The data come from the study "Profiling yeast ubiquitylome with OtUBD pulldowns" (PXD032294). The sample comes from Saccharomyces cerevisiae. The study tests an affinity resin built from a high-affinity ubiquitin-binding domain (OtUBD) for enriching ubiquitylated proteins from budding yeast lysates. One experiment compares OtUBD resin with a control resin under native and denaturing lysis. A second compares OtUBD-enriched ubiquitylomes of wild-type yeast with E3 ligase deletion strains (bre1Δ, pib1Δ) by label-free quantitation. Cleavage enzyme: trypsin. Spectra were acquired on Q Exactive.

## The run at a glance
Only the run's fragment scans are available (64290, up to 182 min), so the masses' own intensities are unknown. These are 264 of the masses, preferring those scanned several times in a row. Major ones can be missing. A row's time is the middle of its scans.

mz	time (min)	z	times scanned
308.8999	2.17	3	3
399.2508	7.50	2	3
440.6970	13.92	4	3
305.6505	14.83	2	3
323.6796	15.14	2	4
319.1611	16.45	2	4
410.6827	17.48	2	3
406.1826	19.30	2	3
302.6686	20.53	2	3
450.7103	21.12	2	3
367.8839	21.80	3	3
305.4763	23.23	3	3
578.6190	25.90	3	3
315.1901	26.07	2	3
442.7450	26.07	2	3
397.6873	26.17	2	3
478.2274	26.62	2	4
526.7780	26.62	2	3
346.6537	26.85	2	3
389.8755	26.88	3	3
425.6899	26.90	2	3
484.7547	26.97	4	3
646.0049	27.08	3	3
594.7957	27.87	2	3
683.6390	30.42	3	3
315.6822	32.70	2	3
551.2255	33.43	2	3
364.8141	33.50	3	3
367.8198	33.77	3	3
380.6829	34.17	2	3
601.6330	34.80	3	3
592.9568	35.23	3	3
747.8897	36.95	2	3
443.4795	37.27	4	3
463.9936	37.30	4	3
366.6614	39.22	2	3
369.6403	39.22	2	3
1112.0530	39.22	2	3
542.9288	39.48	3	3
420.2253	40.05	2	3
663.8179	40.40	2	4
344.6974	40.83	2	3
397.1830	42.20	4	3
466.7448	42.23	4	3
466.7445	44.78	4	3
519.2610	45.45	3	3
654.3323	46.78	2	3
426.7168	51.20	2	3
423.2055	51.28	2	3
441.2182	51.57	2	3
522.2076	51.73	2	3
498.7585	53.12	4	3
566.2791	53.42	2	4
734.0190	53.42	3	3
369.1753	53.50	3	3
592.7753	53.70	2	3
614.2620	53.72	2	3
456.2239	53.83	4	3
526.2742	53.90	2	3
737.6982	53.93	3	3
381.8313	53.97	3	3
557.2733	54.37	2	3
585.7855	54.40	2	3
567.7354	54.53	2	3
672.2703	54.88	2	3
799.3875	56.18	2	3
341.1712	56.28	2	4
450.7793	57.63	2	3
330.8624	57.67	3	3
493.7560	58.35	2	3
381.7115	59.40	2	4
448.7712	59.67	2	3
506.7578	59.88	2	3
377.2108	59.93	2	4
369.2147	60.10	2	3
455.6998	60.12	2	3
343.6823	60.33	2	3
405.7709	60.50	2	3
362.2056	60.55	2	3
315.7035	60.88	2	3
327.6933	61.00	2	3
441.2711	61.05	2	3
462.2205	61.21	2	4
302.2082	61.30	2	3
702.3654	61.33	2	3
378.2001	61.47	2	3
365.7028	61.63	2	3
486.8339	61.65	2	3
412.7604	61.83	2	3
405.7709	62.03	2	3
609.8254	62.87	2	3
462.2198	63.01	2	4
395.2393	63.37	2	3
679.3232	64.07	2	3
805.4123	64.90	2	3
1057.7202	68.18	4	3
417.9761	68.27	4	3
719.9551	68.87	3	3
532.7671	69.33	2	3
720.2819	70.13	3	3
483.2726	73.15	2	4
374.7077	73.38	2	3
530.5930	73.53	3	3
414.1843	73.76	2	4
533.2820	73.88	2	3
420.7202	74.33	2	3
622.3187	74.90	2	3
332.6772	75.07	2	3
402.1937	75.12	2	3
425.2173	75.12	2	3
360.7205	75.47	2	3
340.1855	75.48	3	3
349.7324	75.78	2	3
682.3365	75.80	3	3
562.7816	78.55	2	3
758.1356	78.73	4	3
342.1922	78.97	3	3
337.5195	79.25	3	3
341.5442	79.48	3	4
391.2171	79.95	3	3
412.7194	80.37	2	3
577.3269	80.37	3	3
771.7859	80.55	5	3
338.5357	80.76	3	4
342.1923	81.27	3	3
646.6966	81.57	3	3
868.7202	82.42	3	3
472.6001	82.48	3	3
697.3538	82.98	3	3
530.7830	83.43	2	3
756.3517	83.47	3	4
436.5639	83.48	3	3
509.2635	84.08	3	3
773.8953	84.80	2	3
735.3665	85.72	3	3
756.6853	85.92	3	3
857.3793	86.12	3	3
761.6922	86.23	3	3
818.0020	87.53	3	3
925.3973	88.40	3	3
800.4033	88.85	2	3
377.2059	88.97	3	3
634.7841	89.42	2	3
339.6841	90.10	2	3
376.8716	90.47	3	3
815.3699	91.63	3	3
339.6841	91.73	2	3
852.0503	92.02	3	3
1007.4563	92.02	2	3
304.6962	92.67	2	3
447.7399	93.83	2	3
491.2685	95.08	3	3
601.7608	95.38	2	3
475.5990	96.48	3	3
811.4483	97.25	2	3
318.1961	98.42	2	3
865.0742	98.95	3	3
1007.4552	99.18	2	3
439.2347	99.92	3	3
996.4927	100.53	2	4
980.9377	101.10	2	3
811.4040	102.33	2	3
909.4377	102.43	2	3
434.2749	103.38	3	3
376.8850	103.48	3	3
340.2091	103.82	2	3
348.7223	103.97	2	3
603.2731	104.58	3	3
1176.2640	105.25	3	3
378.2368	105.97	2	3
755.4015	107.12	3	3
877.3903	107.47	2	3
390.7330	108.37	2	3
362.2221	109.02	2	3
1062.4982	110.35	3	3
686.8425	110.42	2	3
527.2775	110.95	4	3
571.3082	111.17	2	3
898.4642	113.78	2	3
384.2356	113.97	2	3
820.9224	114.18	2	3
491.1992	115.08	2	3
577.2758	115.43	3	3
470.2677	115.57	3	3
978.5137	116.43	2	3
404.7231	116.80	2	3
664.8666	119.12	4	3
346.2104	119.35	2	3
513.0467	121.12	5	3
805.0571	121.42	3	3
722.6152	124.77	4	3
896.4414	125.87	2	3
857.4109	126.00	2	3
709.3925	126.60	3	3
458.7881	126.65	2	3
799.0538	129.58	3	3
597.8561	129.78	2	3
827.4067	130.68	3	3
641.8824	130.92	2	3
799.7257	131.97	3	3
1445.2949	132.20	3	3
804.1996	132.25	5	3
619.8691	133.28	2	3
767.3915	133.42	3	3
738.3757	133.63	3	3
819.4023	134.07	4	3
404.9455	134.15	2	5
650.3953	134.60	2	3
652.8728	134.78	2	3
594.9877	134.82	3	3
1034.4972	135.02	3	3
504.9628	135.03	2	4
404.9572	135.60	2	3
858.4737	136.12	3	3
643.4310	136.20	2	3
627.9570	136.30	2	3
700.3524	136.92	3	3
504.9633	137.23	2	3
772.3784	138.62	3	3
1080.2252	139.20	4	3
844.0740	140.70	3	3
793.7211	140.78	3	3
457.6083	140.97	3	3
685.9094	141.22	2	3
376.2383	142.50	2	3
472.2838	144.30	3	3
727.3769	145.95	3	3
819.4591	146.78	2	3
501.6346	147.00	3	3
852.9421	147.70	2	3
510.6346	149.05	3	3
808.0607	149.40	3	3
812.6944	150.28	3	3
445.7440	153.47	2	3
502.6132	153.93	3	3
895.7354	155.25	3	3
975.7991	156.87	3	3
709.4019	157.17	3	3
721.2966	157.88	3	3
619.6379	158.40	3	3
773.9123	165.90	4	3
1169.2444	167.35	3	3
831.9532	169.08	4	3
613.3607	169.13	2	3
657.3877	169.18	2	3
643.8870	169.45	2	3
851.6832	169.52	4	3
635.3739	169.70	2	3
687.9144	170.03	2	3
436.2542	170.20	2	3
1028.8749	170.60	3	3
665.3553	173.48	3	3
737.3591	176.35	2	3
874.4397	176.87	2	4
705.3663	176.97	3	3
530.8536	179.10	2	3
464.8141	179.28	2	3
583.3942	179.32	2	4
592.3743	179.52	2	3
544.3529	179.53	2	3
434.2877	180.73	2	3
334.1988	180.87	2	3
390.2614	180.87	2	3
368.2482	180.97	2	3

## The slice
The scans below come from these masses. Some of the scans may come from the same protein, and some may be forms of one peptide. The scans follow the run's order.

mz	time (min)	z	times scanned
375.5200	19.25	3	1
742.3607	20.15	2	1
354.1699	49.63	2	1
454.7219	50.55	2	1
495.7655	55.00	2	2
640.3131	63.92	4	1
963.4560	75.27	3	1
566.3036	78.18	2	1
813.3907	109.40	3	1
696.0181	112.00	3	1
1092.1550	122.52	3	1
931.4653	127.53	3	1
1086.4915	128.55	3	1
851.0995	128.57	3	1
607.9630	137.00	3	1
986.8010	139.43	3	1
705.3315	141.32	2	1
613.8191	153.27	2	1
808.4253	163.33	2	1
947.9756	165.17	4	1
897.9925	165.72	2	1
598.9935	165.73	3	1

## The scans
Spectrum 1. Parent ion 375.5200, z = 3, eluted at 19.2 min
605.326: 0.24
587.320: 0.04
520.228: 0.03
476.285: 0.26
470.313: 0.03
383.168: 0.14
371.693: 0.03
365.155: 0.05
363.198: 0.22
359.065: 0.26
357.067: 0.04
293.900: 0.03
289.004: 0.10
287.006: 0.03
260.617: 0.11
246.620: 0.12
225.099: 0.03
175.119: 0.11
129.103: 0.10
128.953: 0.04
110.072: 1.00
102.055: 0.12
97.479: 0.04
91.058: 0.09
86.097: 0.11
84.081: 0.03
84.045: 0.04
Fragment matches:
175.119 → y1
363.198 → y3
476.285 → y4
605.326 → y5
371.693 → y6^2
225.099 → b2
383.168 → b4
520.228 → b5
260.617 → b5^2
587.320 → y5-H2O
365.155 → b4-H2O
84.045 → E-H2O immonium
86.097 → L/I immonium
102.055 → E immonium
110.072 → H immonium
Interpretation: HSTGHELSTR 99%
Source protein: Serine/threonine-protein kinase AKL1 (AKL1, P38080)

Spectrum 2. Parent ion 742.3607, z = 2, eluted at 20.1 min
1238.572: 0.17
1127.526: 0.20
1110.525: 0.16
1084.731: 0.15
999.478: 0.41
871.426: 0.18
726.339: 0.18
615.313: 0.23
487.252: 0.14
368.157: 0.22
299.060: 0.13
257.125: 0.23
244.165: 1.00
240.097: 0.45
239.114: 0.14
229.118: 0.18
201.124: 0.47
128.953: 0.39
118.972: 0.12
Fragment matches:
244.165 → y2
487.252 → y4
615.313 → y5
871.426 → y7
999.478 → y8
229.118 → b2
726.339 → y6-NH3
1110.525 → y9-NH3
1238.572 → y10-NH3
201.124 → a2
257.125 → QQ internal
Interpretation: VEQQQQQQDQPK 99%
Source protein: Serine/threonine-protein kinase AKL1 (AKL1, P38080)

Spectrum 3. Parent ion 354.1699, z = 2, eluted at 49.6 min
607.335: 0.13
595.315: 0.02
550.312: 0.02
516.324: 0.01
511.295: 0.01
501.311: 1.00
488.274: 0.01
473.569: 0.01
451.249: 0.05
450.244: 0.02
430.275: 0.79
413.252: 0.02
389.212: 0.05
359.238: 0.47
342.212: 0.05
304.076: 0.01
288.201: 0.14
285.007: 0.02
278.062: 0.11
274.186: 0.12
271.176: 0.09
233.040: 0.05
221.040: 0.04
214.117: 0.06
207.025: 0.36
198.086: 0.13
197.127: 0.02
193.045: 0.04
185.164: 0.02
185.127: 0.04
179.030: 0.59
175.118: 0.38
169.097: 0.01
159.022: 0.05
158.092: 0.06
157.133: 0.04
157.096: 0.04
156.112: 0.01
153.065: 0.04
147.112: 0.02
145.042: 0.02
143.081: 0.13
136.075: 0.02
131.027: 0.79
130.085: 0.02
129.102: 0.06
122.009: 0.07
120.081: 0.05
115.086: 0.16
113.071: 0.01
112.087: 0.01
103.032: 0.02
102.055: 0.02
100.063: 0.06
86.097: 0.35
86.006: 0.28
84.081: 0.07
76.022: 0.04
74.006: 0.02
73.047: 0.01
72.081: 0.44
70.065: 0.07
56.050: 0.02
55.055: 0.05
Fragment matches:
175.118 → y1
288.201 → y2
359.238 → y3
430.275 → y4
501.311 → y5
207.025 → b2
278.062 → b3
158.092 → y1-NH3
271.176 → y2-NH3
342.212 → y3-NH3
413.252 → y4-NH3
179.030 → a2
115.086 → AA-CO internal
143.081 → AA internal
157.133 → AL-CO internal
185.127 → AL internal
193.045 → C[+45.9877]A-CO internal
214.117 → AAA internal
221.040 → C[+45.9877]A internal
86.097 → L/I immonium
112.087 → R-NH3 immonium
Interpretation: GC[+45.9877]AAALR 99%
Source protein: Adenosylhomocysteinase (SAH1, P39954)

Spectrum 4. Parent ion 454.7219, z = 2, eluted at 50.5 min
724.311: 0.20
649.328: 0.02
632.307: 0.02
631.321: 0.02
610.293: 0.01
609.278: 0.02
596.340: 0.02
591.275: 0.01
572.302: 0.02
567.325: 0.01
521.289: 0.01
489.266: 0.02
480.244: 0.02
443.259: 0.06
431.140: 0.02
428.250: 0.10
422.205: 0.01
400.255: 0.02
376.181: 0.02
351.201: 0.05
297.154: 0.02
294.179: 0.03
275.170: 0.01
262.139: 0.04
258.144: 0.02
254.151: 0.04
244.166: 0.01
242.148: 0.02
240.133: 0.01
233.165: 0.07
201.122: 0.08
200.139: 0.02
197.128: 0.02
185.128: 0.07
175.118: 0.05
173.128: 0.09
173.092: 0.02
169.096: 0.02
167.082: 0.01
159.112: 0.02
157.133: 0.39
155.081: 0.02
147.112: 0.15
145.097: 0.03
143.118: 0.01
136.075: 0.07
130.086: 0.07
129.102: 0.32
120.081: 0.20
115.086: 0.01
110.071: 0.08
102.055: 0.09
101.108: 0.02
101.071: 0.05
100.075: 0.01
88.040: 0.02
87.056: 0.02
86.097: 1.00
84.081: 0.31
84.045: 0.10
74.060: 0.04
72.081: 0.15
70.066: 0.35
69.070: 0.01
Fragment matches:
147.112 → y1
294.179 → y2
351.201 → y3
480.244 → y4
724.311 → y6
185.128 → b2
129.102 → y1-H2O
130.086 → y1-NH3
591.275 → y5-H2O
157.133 → a2
431.140 → DEEG internal
84.045 → E-H2O immonium
84.081 → K-NH3 immonium
86.097 → L/I immonium
88.040 → D immonium
101.108 → K immonium
102.055 → E immonium
120.081 → F immonium
Interpretation: AIDEEGFK 99%
Source protein: Replication factor C subunit 1 (RFC1, P38630)

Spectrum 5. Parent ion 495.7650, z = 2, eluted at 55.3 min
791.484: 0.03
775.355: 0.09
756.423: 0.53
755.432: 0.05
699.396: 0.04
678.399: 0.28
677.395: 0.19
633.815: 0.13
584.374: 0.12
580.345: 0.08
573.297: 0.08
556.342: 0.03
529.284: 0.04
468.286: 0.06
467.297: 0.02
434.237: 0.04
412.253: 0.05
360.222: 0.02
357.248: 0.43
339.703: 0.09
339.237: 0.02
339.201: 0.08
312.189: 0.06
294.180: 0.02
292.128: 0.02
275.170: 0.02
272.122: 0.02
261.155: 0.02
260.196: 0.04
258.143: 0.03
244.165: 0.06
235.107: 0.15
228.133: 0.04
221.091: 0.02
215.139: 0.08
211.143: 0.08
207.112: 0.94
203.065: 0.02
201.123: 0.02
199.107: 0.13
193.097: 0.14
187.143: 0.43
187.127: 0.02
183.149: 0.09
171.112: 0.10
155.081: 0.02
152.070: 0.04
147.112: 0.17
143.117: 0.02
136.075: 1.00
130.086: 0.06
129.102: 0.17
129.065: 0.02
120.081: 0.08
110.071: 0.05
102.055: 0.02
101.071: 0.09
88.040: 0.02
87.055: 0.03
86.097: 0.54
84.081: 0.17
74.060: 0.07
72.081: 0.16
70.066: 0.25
Fragment matches:
147.112 → y1
260.196 → y2
357.248 → y3
584.374 → y5
699.396 → y6
756.423 → y7
235.107 → b2
292.128 → b3
129.102 → y1-H2O
130.086 → y1-NH3
339.237 → y3-H2O
467.297 → y4-H2O
207.112 → a2
183.149 → PL-CO internal
193.097 → YG-CO internal
211.143 → PL internal
221.091 → YG internal
228.133 → VQ internal
272.122 → GDV internal
339.201 → QPL internal
70.066 → P immonium
72.081 → V immonium
84.081 → K-NH3 immonium
86.097 → L/I immonium
88.040 → D immonium
101.071 → Q immonium
136.075 → Y immonium
Interpretation: AYGDVQPLK 99%
Source protein: Adenosylhomocysteinase (SAH1, P39954)

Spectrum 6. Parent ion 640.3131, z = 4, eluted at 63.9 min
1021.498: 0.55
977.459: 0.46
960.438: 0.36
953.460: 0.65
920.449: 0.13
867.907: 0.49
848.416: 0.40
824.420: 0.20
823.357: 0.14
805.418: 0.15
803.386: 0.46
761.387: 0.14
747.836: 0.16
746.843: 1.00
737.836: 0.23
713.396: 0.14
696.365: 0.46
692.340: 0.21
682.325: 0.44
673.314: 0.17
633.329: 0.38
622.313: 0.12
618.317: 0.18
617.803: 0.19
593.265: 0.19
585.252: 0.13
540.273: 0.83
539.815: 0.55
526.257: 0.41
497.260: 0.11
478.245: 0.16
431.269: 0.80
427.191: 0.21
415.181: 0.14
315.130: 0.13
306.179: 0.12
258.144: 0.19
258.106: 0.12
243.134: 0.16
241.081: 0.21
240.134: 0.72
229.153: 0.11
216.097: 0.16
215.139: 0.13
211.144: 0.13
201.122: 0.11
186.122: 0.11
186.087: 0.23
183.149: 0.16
Fragment matches:
431.269 → y3
633.329 → y5
761.387 → y6
848.416 → y7
977.459 → y8
617.803 → y10^2
682.325 → y11^2
746.843 → y12^2
803.386 → y13^2
867.907 → y14^2
960.438 → y16^2
211.144 → b2
540.273 → b5
696.365 → b7
824.420 → b8
953.460 → b9
673.314 → y11-H2O^2
737.836 → y12-H2O^2
622.313 → b6-NH3
183.149 → a2
186.087 → GQ internal
215.139 → EL-CO internal
216.097 → SQ internal
240.134 → EK-H2O internal
243.134 → EL internal
258.106 → QE internal
258.144 → EK internal
315.130 → GQE internal
427.191 → PSQN internal
526.257 → PSQNV internal
Interpretation: IPSQNVGQELEEEKESQSDQRK 95%
Source protein: Serine/threonine-protein kinase AKL1 (AKL1, P38080)

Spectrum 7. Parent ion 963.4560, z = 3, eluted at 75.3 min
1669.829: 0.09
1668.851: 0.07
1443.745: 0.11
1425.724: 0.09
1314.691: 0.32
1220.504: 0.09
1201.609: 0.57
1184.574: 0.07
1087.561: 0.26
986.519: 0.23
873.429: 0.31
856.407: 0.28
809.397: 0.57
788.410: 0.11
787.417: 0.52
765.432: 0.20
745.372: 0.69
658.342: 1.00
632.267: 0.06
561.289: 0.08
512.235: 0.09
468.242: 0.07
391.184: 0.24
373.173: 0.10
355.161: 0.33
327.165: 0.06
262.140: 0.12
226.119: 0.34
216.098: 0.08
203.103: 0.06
Fragment matches:
262.140 → y2
391.184 → y3
561.289 → y5
658.342 → y6
745.372 → y7
873.429 → y8
986.519 → y9
1087.561 → y10
1201.609 → y11
1314.691 → y12
1443.745 → y13
1668.851 → y15
203.103 → b2
1220.504 → b13
373.173 → y3-H2O
856.407 → y8-NH3
1184.574 → y11-NH3
1425.724 → y13-H2O
216.098 → NT internal
226.119 → PQ internal
355.161 → PQE internal
468.242 → PQEI internal
512.235 → PGIED internal
Interpretation: TTSNANSSGTANNPQEINTIQSPGIEDK 90%
Source protein: Serine/threonine-protein kinase AKL1 (AKL1, P38080)

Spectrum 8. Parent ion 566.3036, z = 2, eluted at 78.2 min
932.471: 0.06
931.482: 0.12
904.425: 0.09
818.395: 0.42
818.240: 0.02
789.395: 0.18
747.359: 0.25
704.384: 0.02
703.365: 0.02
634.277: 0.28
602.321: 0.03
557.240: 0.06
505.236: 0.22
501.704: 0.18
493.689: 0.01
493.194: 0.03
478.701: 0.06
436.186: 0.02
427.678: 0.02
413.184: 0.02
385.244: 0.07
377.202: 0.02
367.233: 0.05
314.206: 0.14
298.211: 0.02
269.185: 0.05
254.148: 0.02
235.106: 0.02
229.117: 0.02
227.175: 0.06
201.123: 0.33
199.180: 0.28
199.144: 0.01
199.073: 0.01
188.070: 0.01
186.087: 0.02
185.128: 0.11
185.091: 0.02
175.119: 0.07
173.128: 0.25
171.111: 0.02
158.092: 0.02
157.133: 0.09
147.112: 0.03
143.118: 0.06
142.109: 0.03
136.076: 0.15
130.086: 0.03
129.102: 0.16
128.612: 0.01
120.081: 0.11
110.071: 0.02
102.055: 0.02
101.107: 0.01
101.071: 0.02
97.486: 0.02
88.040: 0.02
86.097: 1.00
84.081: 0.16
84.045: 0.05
Fragment matches:
175.119 → y1
505.236 → y5
634.277 → y6
747.359 → y7
818.395 → y8
931.482 → y9
201.123 → b2
314.206 → b3
385.244 → b4
158.092 → y1-NH3
367.233 → b4-H2O
173.128 → a2
157.133 → IA-CO internal
185.128 → IA internal
199.180 → LI-CO internal
227.175 → LI internal
298.211 → LIA internal
84.045 → E-H2O immonium
86.097 → L/I immonium
102.055 → E immonium
Interpretation: SLIALEGGSER 99%
Source protein: Inositol monophosphatase 2 (INM2, Q05533)

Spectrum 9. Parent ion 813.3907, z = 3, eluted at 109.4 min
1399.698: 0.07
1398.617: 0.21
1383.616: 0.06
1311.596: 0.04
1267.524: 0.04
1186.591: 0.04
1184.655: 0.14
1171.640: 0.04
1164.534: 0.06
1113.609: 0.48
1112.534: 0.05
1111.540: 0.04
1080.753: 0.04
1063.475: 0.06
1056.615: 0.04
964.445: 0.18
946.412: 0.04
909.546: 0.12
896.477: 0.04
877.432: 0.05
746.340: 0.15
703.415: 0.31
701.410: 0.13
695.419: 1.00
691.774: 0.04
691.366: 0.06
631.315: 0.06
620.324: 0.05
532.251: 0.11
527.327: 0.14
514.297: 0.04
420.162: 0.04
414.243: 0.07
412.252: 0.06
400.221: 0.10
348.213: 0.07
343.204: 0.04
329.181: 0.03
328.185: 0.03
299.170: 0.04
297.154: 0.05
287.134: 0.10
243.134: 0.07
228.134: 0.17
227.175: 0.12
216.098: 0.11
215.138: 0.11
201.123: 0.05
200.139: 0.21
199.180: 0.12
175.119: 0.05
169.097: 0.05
Fragment matches:
175.119 → y1
343.204 → y3
414.243 → y4
527.327 → y5
695.419 → y7
348.213 → y7^2
909.546 → y9
1056.615 → y10
1171.640 → y11
243.134 → b2
1267.524 → b12
691.774 → b13^2
215.138 → a2
Interpretation: LEGHENTGEGNEDFTLPAIAPAR 90%
Source protein: Cell division control protein 12 (CDC12, P32468)

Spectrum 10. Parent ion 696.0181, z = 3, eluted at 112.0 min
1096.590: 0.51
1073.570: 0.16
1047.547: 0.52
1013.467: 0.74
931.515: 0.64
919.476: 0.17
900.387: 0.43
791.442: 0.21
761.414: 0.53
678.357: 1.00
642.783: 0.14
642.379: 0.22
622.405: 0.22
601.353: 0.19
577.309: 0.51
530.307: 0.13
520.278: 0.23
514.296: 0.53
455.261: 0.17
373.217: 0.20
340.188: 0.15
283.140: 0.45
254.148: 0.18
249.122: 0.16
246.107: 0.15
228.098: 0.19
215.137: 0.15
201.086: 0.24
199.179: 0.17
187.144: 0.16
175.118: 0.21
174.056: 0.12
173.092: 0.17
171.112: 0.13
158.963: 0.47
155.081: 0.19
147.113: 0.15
Fragment matches:
175.118 → y1
373.217 → y3
520.278 → y4
577.309 → y5
678.357 → y6
791.442 → y7
1073.570 → y10
900.387 → b8
1013.467 → b9
283.140 → PGQ internal
340.188 → ELP internal
Interpretation: YGADIHNELPGQITGFPTR 90%
Source protein: Histone demethylase JHD2 (JHD2, P47156)

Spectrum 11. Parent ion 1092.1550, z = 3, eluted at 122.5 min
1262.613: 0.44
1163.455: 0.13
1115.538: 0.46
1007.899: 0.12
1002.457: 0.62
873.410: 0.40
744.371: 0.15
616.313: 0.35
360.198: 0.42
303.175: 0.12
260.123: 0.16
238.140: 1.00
Fragment matches:
303.175 → y2
360.198 → y3
616.313 → y5
744.371 → y6
873.410 → y7
1002.457 → y8
1115.538 → y9
1262.613 → y10
Interpretation: M[+15.9949]NVAYHSTNELSNDASNFFLEEQQQGQR isolated at M+1 80%; alternatively other 20%
Source protein: Serine/threonine-protein kinase AKL1 (AKL1, P38080), if the peptide is right

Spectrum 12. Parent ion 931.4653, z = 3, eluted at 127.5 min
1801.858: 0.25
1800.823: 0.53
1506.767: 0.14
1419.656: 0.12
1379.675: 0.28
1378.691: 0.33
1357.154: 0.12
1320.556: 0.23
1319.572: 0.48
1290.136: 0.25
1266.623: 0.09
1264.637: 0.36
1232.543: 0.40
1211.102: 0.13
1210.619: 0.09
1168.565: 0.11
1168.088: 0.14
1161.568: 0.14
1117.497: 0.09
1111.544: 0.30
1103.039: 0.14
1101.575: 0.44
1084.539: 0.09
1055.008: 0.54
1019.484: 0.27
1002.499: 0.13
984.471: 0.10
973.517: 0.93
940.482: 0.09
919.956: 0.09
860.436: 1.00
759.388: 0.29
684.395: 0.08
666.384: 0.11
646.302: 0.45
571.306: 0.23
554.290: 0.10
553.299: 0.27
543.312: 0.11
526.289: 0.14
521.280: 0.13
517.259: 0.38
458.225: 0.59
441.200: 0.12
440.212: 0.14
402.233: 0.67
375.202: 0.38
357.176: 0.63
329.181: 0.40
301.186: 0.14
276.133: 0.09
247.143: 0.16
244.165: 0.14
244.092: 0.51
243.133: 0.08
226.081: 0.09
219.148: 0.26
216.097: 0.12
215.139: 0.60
Fragment matches:
244.165 → y2
301.186 → y3
402.233 → y4
517.259 → y5
646.302 → y6
759.388 → y7
860.436 → y8
973.517 → y9
1101.575 → y10
1264.637 → y11
1378.691 → y12
1506.767 → y13
1019.484 → y18^2
1055.008 → y19^2
1111.544 → y20^2
1168.088 → y21^2
215.139 → b2
329.181 → b3
458.225 → b4
571.306 → b5
684.395 → b6
1084.539 → y10-NH3
1103.039 → y20-NH3^2
440.212 → b4-H2O
441.200 → b4-NH3
553.299 → b5-H2O
554.290 → b5-NH3
666.384 → b6-H2O
1801.858 → b16-H2O
543.312 → a5
216.097 → NE-CO internal
226.081 → NE-H2O internal
243.133 → EL internal
244.092 → NE internal
357.176 → LNE internal
Interpretation: TLNELLAAEDTDKNYQITIEDTGPK 99%
Source protein: Cytosolic neutral trehalase (NTH1, P32356)

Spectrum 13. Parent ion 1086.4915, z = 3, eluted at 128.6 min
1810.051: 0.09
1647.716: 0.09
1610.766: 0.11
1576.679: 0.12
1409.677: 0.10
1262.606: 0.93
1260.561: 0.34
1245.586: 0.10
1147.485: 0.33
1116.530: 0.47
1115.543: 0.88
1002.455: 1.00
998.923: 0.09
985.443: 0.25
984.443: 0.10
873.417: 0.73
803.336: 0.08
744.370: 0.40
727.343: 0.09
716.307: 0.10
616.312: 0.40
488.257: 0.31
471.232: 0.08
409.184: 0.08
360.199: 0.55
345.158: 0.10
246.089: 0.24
Fragment matches:
360.199 → y3
488.257 → y4
616.312 → y5
744.370 → y6
873.417 → y7
1002.455 → y8
1115.543 → y9
1262.606 → y10
1409.677 → y11
1610.766 → y13
246.089 → b2
345.158 → b3
716.307 → b6
803.336 → b7
1147.485 → b10
1260.561 → b11
1576.679 → b14
1647.716 → b15
471.232 → y4-NH3
727.343 → y6-NH3
984.443 → y8-H2O
985.443 → y8-NH3
1245.586 → y10-NH3
409.184 → NFF internal
Interpretation: MNVAYHSTNELSNDASNFFLEEQQQGQR 99%
Source protein: Serine/threonine-protein kinase AKL1 (AKL1, P38080)

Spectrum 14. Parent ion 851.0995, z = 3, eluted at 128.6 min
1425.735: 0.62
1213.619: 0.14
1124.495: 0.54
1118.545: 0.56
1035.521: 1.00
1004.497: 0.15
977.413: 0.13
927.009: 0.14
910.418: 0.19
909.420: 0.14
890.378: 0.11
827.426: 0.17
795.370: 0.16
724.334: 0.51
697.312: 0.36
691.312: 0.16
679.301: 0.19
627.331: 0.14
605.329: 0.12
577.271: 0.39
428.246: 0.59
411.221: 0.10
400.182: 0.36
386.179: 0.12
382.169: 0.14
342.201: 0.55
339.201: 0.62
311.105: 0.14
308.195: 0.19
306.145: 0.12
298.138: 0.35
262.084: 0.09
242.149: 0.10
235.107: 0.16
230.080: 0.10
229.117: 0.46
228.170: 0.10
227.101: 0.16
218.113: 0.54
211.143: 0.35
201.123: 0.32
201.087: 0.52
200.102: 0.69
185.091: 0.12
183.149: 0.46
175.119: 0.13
Fragment matches:
218.113 → y2
428.246 → y4
827.426 → y8
235.107 → b2
306.145 → b3
691.312 → b6
1118.545 → b10
1425.735 → b13
200.102 → y2-H2O
201.087 → y2-NH3
411.221 → y4-NH3
298.138 → PEA internal
308.195 → PPL internal
339.201 → QPL internal
386.179 → AWQ internal
400.182 → PSSQ internal
605.329 → PPLPEA internal
Interpretation: YAAWQAKPMAPPLPEAPSSQPLQA isolated at M+2 90%
Source protein: Mitochondrial import inner membrane translocase subunit TIM17 (TIM17, P39515)

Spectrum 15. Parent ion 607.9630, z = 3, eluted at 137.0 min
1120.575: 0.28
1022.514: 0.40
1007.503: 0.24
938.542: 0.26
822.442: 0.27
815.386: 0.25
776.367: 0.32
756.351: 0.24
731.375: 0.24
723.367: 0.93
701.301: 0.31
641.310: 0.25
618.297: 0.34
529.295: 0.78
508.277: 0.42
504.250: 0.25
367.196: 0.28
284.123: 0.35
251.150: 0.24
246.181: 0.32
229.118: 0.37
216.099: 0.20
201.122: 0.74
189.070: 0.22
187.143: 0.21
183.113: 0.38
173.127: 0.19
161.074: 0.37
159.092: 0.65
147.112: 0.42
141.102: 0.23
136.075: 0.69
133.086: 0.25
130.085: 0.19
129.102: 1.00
Fragment matches:
147.112 → y1
367.196 → y3
504.250 → y4
618.297 → y5
731.375 → y6
1007.503 → y8
1120.575 → y9
189.070 → b2
701.301 → b6
129.102 → y1-H2O
130.085 → y1-NH3
161.074 → a2
136.075 → Y immonium
Interpretation: GMVEHFIFEINHYGK isolated at M+1 99%
Source protein: Cytosolic neutral trehalase (NTH1, P32356)

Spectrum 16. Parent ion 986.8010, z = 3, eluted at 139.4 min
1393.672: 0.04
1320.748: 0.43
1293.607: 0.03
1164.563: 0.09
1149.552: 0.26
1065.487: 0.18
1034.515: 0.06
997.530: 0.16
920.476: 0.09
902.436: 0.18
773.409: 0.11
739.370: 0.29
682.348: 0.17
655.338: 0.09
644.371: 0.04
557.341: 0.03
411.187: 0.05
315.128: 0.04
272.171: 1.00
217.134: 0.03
Fragment matches:
272.171 → y2
682.348 → y6
739.370 → y7
902.436 → y8
1065.487 → y9
1164.563 → y10
1293.607 → y11
557.341 → b5
644.371 → b6
773.409 → b7
920.476 → b8
1034.515 → b9
1149.552 → b10
1393.672 → b12
315.128 → NAE internal
411.187 → PPTD internal
Interpretation: RLSSLSEFNDPFSNAEVYYGPPTDPR 99%
Source protein: Cytosolic neutral trehalase (NTH1, P32356)

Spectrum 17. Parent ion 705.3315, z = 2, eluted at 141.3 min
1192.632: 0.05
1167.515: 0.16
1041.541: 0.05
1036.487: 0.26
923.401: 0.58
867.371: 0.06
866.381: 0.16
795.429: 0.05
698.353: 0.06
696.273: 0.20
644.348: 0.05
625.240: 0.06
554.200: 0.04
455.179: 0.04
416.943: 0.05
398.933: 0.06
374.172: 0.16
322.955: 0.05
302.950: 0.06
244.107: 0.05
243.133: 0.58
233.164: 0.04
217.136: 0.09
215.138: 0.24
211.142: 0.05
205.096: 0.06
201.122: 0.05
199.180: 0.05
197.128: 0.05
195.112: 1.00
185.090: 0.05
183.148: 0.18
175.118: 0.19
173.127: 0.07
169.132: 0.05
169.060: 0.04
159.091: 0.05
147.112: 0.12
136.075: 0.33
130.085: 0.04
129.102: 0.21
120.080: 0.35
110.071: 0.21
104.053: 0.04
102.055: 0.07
Fragment matches:
175.118 → y1
554.200 → y4
625.240 → y5
696.273 → y6
866.381 → y8
923.401 → y9
1036.487 → y10
1167.515 → y11
243.133 → b2
374.172 → b3
215.138 → a2
102.055 → E immonium
104.053 → M immonium
Interpretation: LEMLGGLAAC[+45.9877]TER 99%
Source protein: Cytosolic neutral trehalase (NTH1, P32356)

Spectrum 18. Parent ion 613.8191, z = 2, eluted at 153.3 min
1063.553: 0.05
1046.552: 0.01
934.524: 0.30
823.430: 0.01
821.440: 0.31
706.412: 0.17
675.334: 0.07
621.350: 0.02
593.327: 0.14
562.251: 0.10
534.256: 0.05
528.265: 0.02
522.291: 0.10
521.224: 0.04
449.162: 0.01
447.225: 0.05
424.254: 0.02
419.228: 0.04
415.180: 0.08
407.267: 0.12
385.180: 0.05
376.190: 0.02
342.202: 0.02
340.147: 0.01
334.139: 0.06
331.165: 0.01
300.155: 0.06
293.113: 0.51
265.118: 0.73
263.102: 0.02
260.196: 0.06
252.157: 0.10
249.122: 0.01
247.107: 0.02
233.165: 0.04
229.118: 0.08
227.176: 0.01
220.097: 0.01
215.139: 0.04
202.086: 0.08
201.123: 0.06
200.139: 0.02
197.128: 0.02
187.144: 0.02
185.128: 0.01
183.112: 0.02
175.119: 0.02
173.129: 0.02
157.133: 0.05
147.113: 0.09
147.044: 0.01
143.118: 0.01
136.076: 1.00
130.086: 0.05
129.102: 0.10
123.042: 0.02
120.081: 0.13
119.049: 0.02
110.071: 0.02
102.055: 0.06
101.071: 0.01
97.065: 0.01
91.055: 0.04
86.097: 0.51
Fragment matches:
147.113 → y1
260.196 → y2
407.267 → y3
522.291 → y4
593.327 → y5
706.412 → y6
821.440 → y7
934.524 → y8
293.113 → b2
521.224 → b4
129.102 → y1-H2O
130.086 → y1-NH3
265.118 → a2
157.133 → IA-CO internal
185.128 → IA internal
201.123 → ID-CO internal
229.118 → ID internal
263.102 → DF internal
300.155 → DIA internal
334.139 → ADF internal
342.202 → IDI internal
415.180 → DIAD internal
447.225 → IADF internal
86.097 → L/I immonium
102.055 → E immonium
120.081 → F immonium
136.076 → Y immonium
Interpretation: YEIDIADFIK 99%
Source protein: Cytosolic neutral trehalase (NTH1, P32356)

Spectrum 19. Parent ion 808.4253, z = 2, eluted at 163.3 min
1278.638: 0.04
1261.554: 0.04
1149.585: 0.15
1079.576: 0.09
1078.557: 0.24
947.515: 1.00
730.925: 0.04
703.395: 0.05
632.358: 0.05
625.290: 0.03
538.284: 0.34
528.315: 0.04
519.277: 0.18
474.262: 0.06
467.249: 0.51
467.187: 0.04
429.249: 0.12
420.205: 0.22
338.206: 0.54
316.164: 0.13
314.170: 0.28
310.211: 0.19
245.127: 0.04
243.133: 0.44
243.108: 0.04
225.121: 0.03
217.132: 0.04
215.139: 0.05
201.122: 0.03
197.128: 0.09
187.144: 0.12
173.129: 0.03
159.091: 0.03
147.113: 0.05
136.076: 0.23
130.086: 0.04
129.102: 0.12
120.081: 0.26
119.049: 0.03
Fragment matches:
147.113 → y1
420.205 → y4
519.277 → y5
632.358 → y6
703.395 → y7
947.515 → y9
474.262 → y9^2
1078.557 → y10
1149.585 → y11
1278.638 → y12
225.121 → b2
338.206 → b3
467.249 → b4
538.284 → b5
129.102 → y1-H2O
130.086 → y1-NH3
197.128 → a2
310.211 → a3
215.139 → IE-CO internal
217.132 → PF-CO internal
243.133 → IE internal
245.127 → PF internal
314.170 → IEA internal
316.164 → PFA internal
429.249 → PFAI internal
528.315 → PFAIV internal
120.081 → F immonium
Interpretation: [-17.0265]-QLIEAMPFAIVGSEK 99%
Source protein: Cell division control protein 12 (CDC12, P32468)

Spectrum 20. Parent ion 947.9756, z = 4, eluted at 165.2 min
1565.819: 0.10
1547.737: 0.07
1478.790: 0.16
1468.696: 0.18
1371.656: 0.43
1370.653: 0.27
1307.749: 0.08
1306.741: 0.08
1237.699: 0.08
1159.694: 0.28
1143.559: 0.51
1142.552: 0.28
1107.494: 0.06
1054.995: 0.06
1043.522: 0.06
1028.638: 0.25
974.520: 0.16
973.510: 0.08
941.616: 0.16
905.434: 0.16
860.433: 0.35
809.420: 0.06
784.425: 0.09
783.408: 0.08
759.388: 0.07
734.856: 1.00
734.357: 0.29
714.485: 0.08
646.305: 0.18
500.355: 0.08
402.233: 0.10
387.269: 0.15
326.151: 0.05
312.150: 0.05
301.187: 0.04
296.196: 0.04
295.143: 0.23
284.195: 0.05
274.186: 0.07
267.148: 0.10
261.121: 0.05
Fragment matches:
301.187 → y3
402.233 → y4
646.305 → y6
759.388 → y7
860.433 → y8
973.510 → y9
1054.995 → y19^2
295.143 → b2
267.148 → a2
974.520 → y9 M+1
Interpretation: FFIEDVDKTLNELLAAEDTDKNYQITIEDTGPK isolated at M+3 85%; alternatively other 15%
Source protein: Cytosolic neutral trehalase (NTH1, P32356)

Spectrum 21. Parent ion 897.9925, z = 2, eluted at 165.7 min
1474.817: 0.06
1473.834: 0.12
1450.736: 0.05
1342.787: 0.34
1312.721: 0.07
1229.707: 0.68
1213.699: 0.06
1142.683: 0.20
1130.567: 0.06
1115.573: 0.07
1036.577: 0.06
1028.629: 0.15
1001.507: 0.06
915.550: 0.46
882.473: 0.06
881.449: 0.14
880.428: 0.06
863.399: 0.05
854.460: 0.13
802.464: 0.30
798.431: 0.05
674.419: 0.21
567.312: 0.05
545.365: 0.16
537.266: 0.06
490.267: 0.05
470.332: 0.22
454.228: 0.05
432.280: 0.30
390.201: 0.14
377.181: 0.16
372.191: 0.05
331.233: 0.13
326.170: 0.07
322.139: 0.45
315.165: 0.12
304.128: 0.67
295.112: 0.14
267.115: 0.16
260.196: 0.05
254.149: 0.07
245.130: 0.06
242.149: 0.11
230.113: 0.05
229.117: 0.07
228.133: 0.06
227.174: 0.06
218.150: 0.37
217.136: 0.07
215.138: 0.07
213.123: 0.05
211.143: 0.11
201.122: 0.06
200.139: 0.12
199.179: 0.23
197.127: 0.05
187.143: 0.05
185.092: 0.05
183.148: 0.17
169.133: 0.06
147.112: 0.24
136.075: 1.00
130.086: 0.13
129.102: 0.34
Fragment matches:
147.112 → y1
218.150 → y2
331.233 → y3
432.280 → y4
545.365 → y5
802.464 → y7
915.550 → y8
1028.629 → y9
1142.683 → y10
1229.707 → y11
1342.787 → y12
1473.834 → y13
322.139 → b3
880.428 → b8
129.102 → y1-H2O
130.086 → y1-NH3
200.139 → y2-H2O
201.122 → y2-NH3
304.128 → b3-H2O
863.399 → b8-NH3
187.143 → LT-CO internal
197.127 → LT-H2O internal
199.179 → LL-CO internal
215.138 → LT internal
217.136 → ML-CO internal
227.174 → LL internal
228.133 → NL internal
242.149 → LQ internal
245.130 → ML internal
267.115 → YM-CO internal
295.112 → YM internal
315.165 → LSN internal
136.075 → Y immonium
Interpretation: GTYMLSNLLQELTIAK 90%
Source protein: Cytosolic neutral trehalase (NTH1, P32356) (or a close relative)

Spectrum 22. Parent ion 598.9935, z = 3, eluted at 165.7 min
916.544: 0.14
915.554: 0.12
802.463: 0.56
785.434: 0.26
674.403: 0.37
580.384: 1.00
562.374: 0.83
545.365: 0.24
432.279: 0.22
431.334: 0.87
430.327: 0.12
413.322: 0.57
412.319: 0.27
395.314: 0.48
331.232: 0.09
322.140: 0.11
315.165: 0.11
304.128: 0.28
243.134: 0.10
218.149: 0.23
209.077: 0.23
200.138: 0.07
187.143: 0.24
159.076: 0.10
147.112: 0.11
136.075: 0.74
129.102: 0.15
The same neutral mass as scan 21, in a different charge state and at about the same time. Recurring here: that scan's b3, y1, y2, y3, y4, y5, y7 and y8.
Fragment matches:
147.112 → y1
218.149 → y2
331.232 → y3
432.279 → y4
545.365 → y5
674.403 → y6
802.463 → y7
915.554 → y8
159.076 → b2
322.140 → b3
129.102 → y1-H2O
200.138 → y2-H2O
785.434 → y7-NH3
304.128 → b3-H2O
315.165 → LSN internal
136.075 → Y immonium
Interpretation: GTYMLSNLLQELTIAK 99%
Source protein: Cytosolic neutral trehalase (NTH1, P32356) (or a close relative)

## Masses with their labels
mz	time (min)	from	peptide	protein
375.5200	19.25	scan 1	HSTGHELSTR	AKL1
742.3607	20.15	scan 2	VEQQQQQQDQPK	AKL1
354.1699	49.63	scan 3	GC[+45.9877]AAALR	SAH1
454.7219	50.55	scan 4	AIDEEGFK	RFC1
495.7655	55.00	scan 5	AYGDVQPLK	SAH1
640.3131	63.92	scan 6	IPSQNVGQELEEEKESQSDQRK	AKL1
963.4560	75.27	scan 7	TTSNANSSGTANNPQEINTIQSPGIEDK	AKL1
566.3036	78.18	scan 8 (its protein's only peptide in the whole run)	SLIALEGGSER	INM2 (rests on one peptide)
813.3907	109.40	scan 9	LEGHENTGEGNEDFTLPAIAPAR	CDC12
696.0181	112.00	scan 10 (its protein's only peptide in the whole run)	YGADIHNELPGQITGFPTR	JHD2 (rests on one peptide)
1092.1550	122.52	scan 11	M[+15.9949]NVAYHSTNELSNDASNFFLEEQQQGQR isolated at M+1 (uncertain)	AKL1, if the peptide is right
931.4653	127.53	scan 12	TLNELLAAEDTDKNYQITIEDTGPK	NTH1
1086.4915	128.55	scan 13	MNVAYHSTNELSNDASNFFLEEQQQGQR	AKL1
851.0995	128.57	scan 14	YAAWQAKPMAPPLPEAPSSQPLQA isolated at M+2	TIM17
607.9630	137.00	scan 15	GMVEHFIFEINHYGK isolated at M+1	NTH1
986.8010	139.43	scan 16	RLSSLSEFNDPFSNAEVYYGPPTDPR	NTH1
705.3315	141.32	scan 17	LEMLGGLAAC[+45.9877]TER	NTH1
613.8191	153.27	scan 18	YEIDIADFIK	NTH1
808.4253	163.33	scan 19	[-17.0265]-QLIEAMPFAIVGSEK	CDC12
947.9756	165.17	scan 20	FFIEDVDKTLNELLAAEDTDKNYQITIEDTGPK isolated at M+3	NTH1
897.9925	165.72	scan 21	GTYMLSNLLQELTIAK	NTH1 (or a close relative)
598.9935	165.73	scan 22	GTYMLSNLLQELTIAK	NTH1 (or a close relative)

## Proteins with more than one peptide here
- Scans 1, 2, 6, 7 and 13: 5 peptides of Serine/threonine-protein kinase AKL1 (AKL1, P38080). These scans cover residues 405-426, 437-464, 568-595, 620-631 and 1010-1019 of its 1108 residues. Scan 11 may belong here too.
- Scans 3 and 5: 2 peptides of Adenosylhomocysteinase (SAH1, P39954). These scans cover residues 39-47 and 230-236 of its 449 residues.
- Scans 9 and 19: 2 peptides of Cell division control protein 12 (CDC12, P32468). These scans cover residues 236-250 and 312-334 of its 407 residues.
- Scans 12, 15, 16, 17, 18, 20, 21 and 22: 7 peptides of Cytosolic neutral trehalase (NTH1, P32356). These scans cover residues 18-43, 97-129, 148-163, 329-343, 502-511 and 598-610 of its 751 residues. 1 of the peptides could also come from a close relative.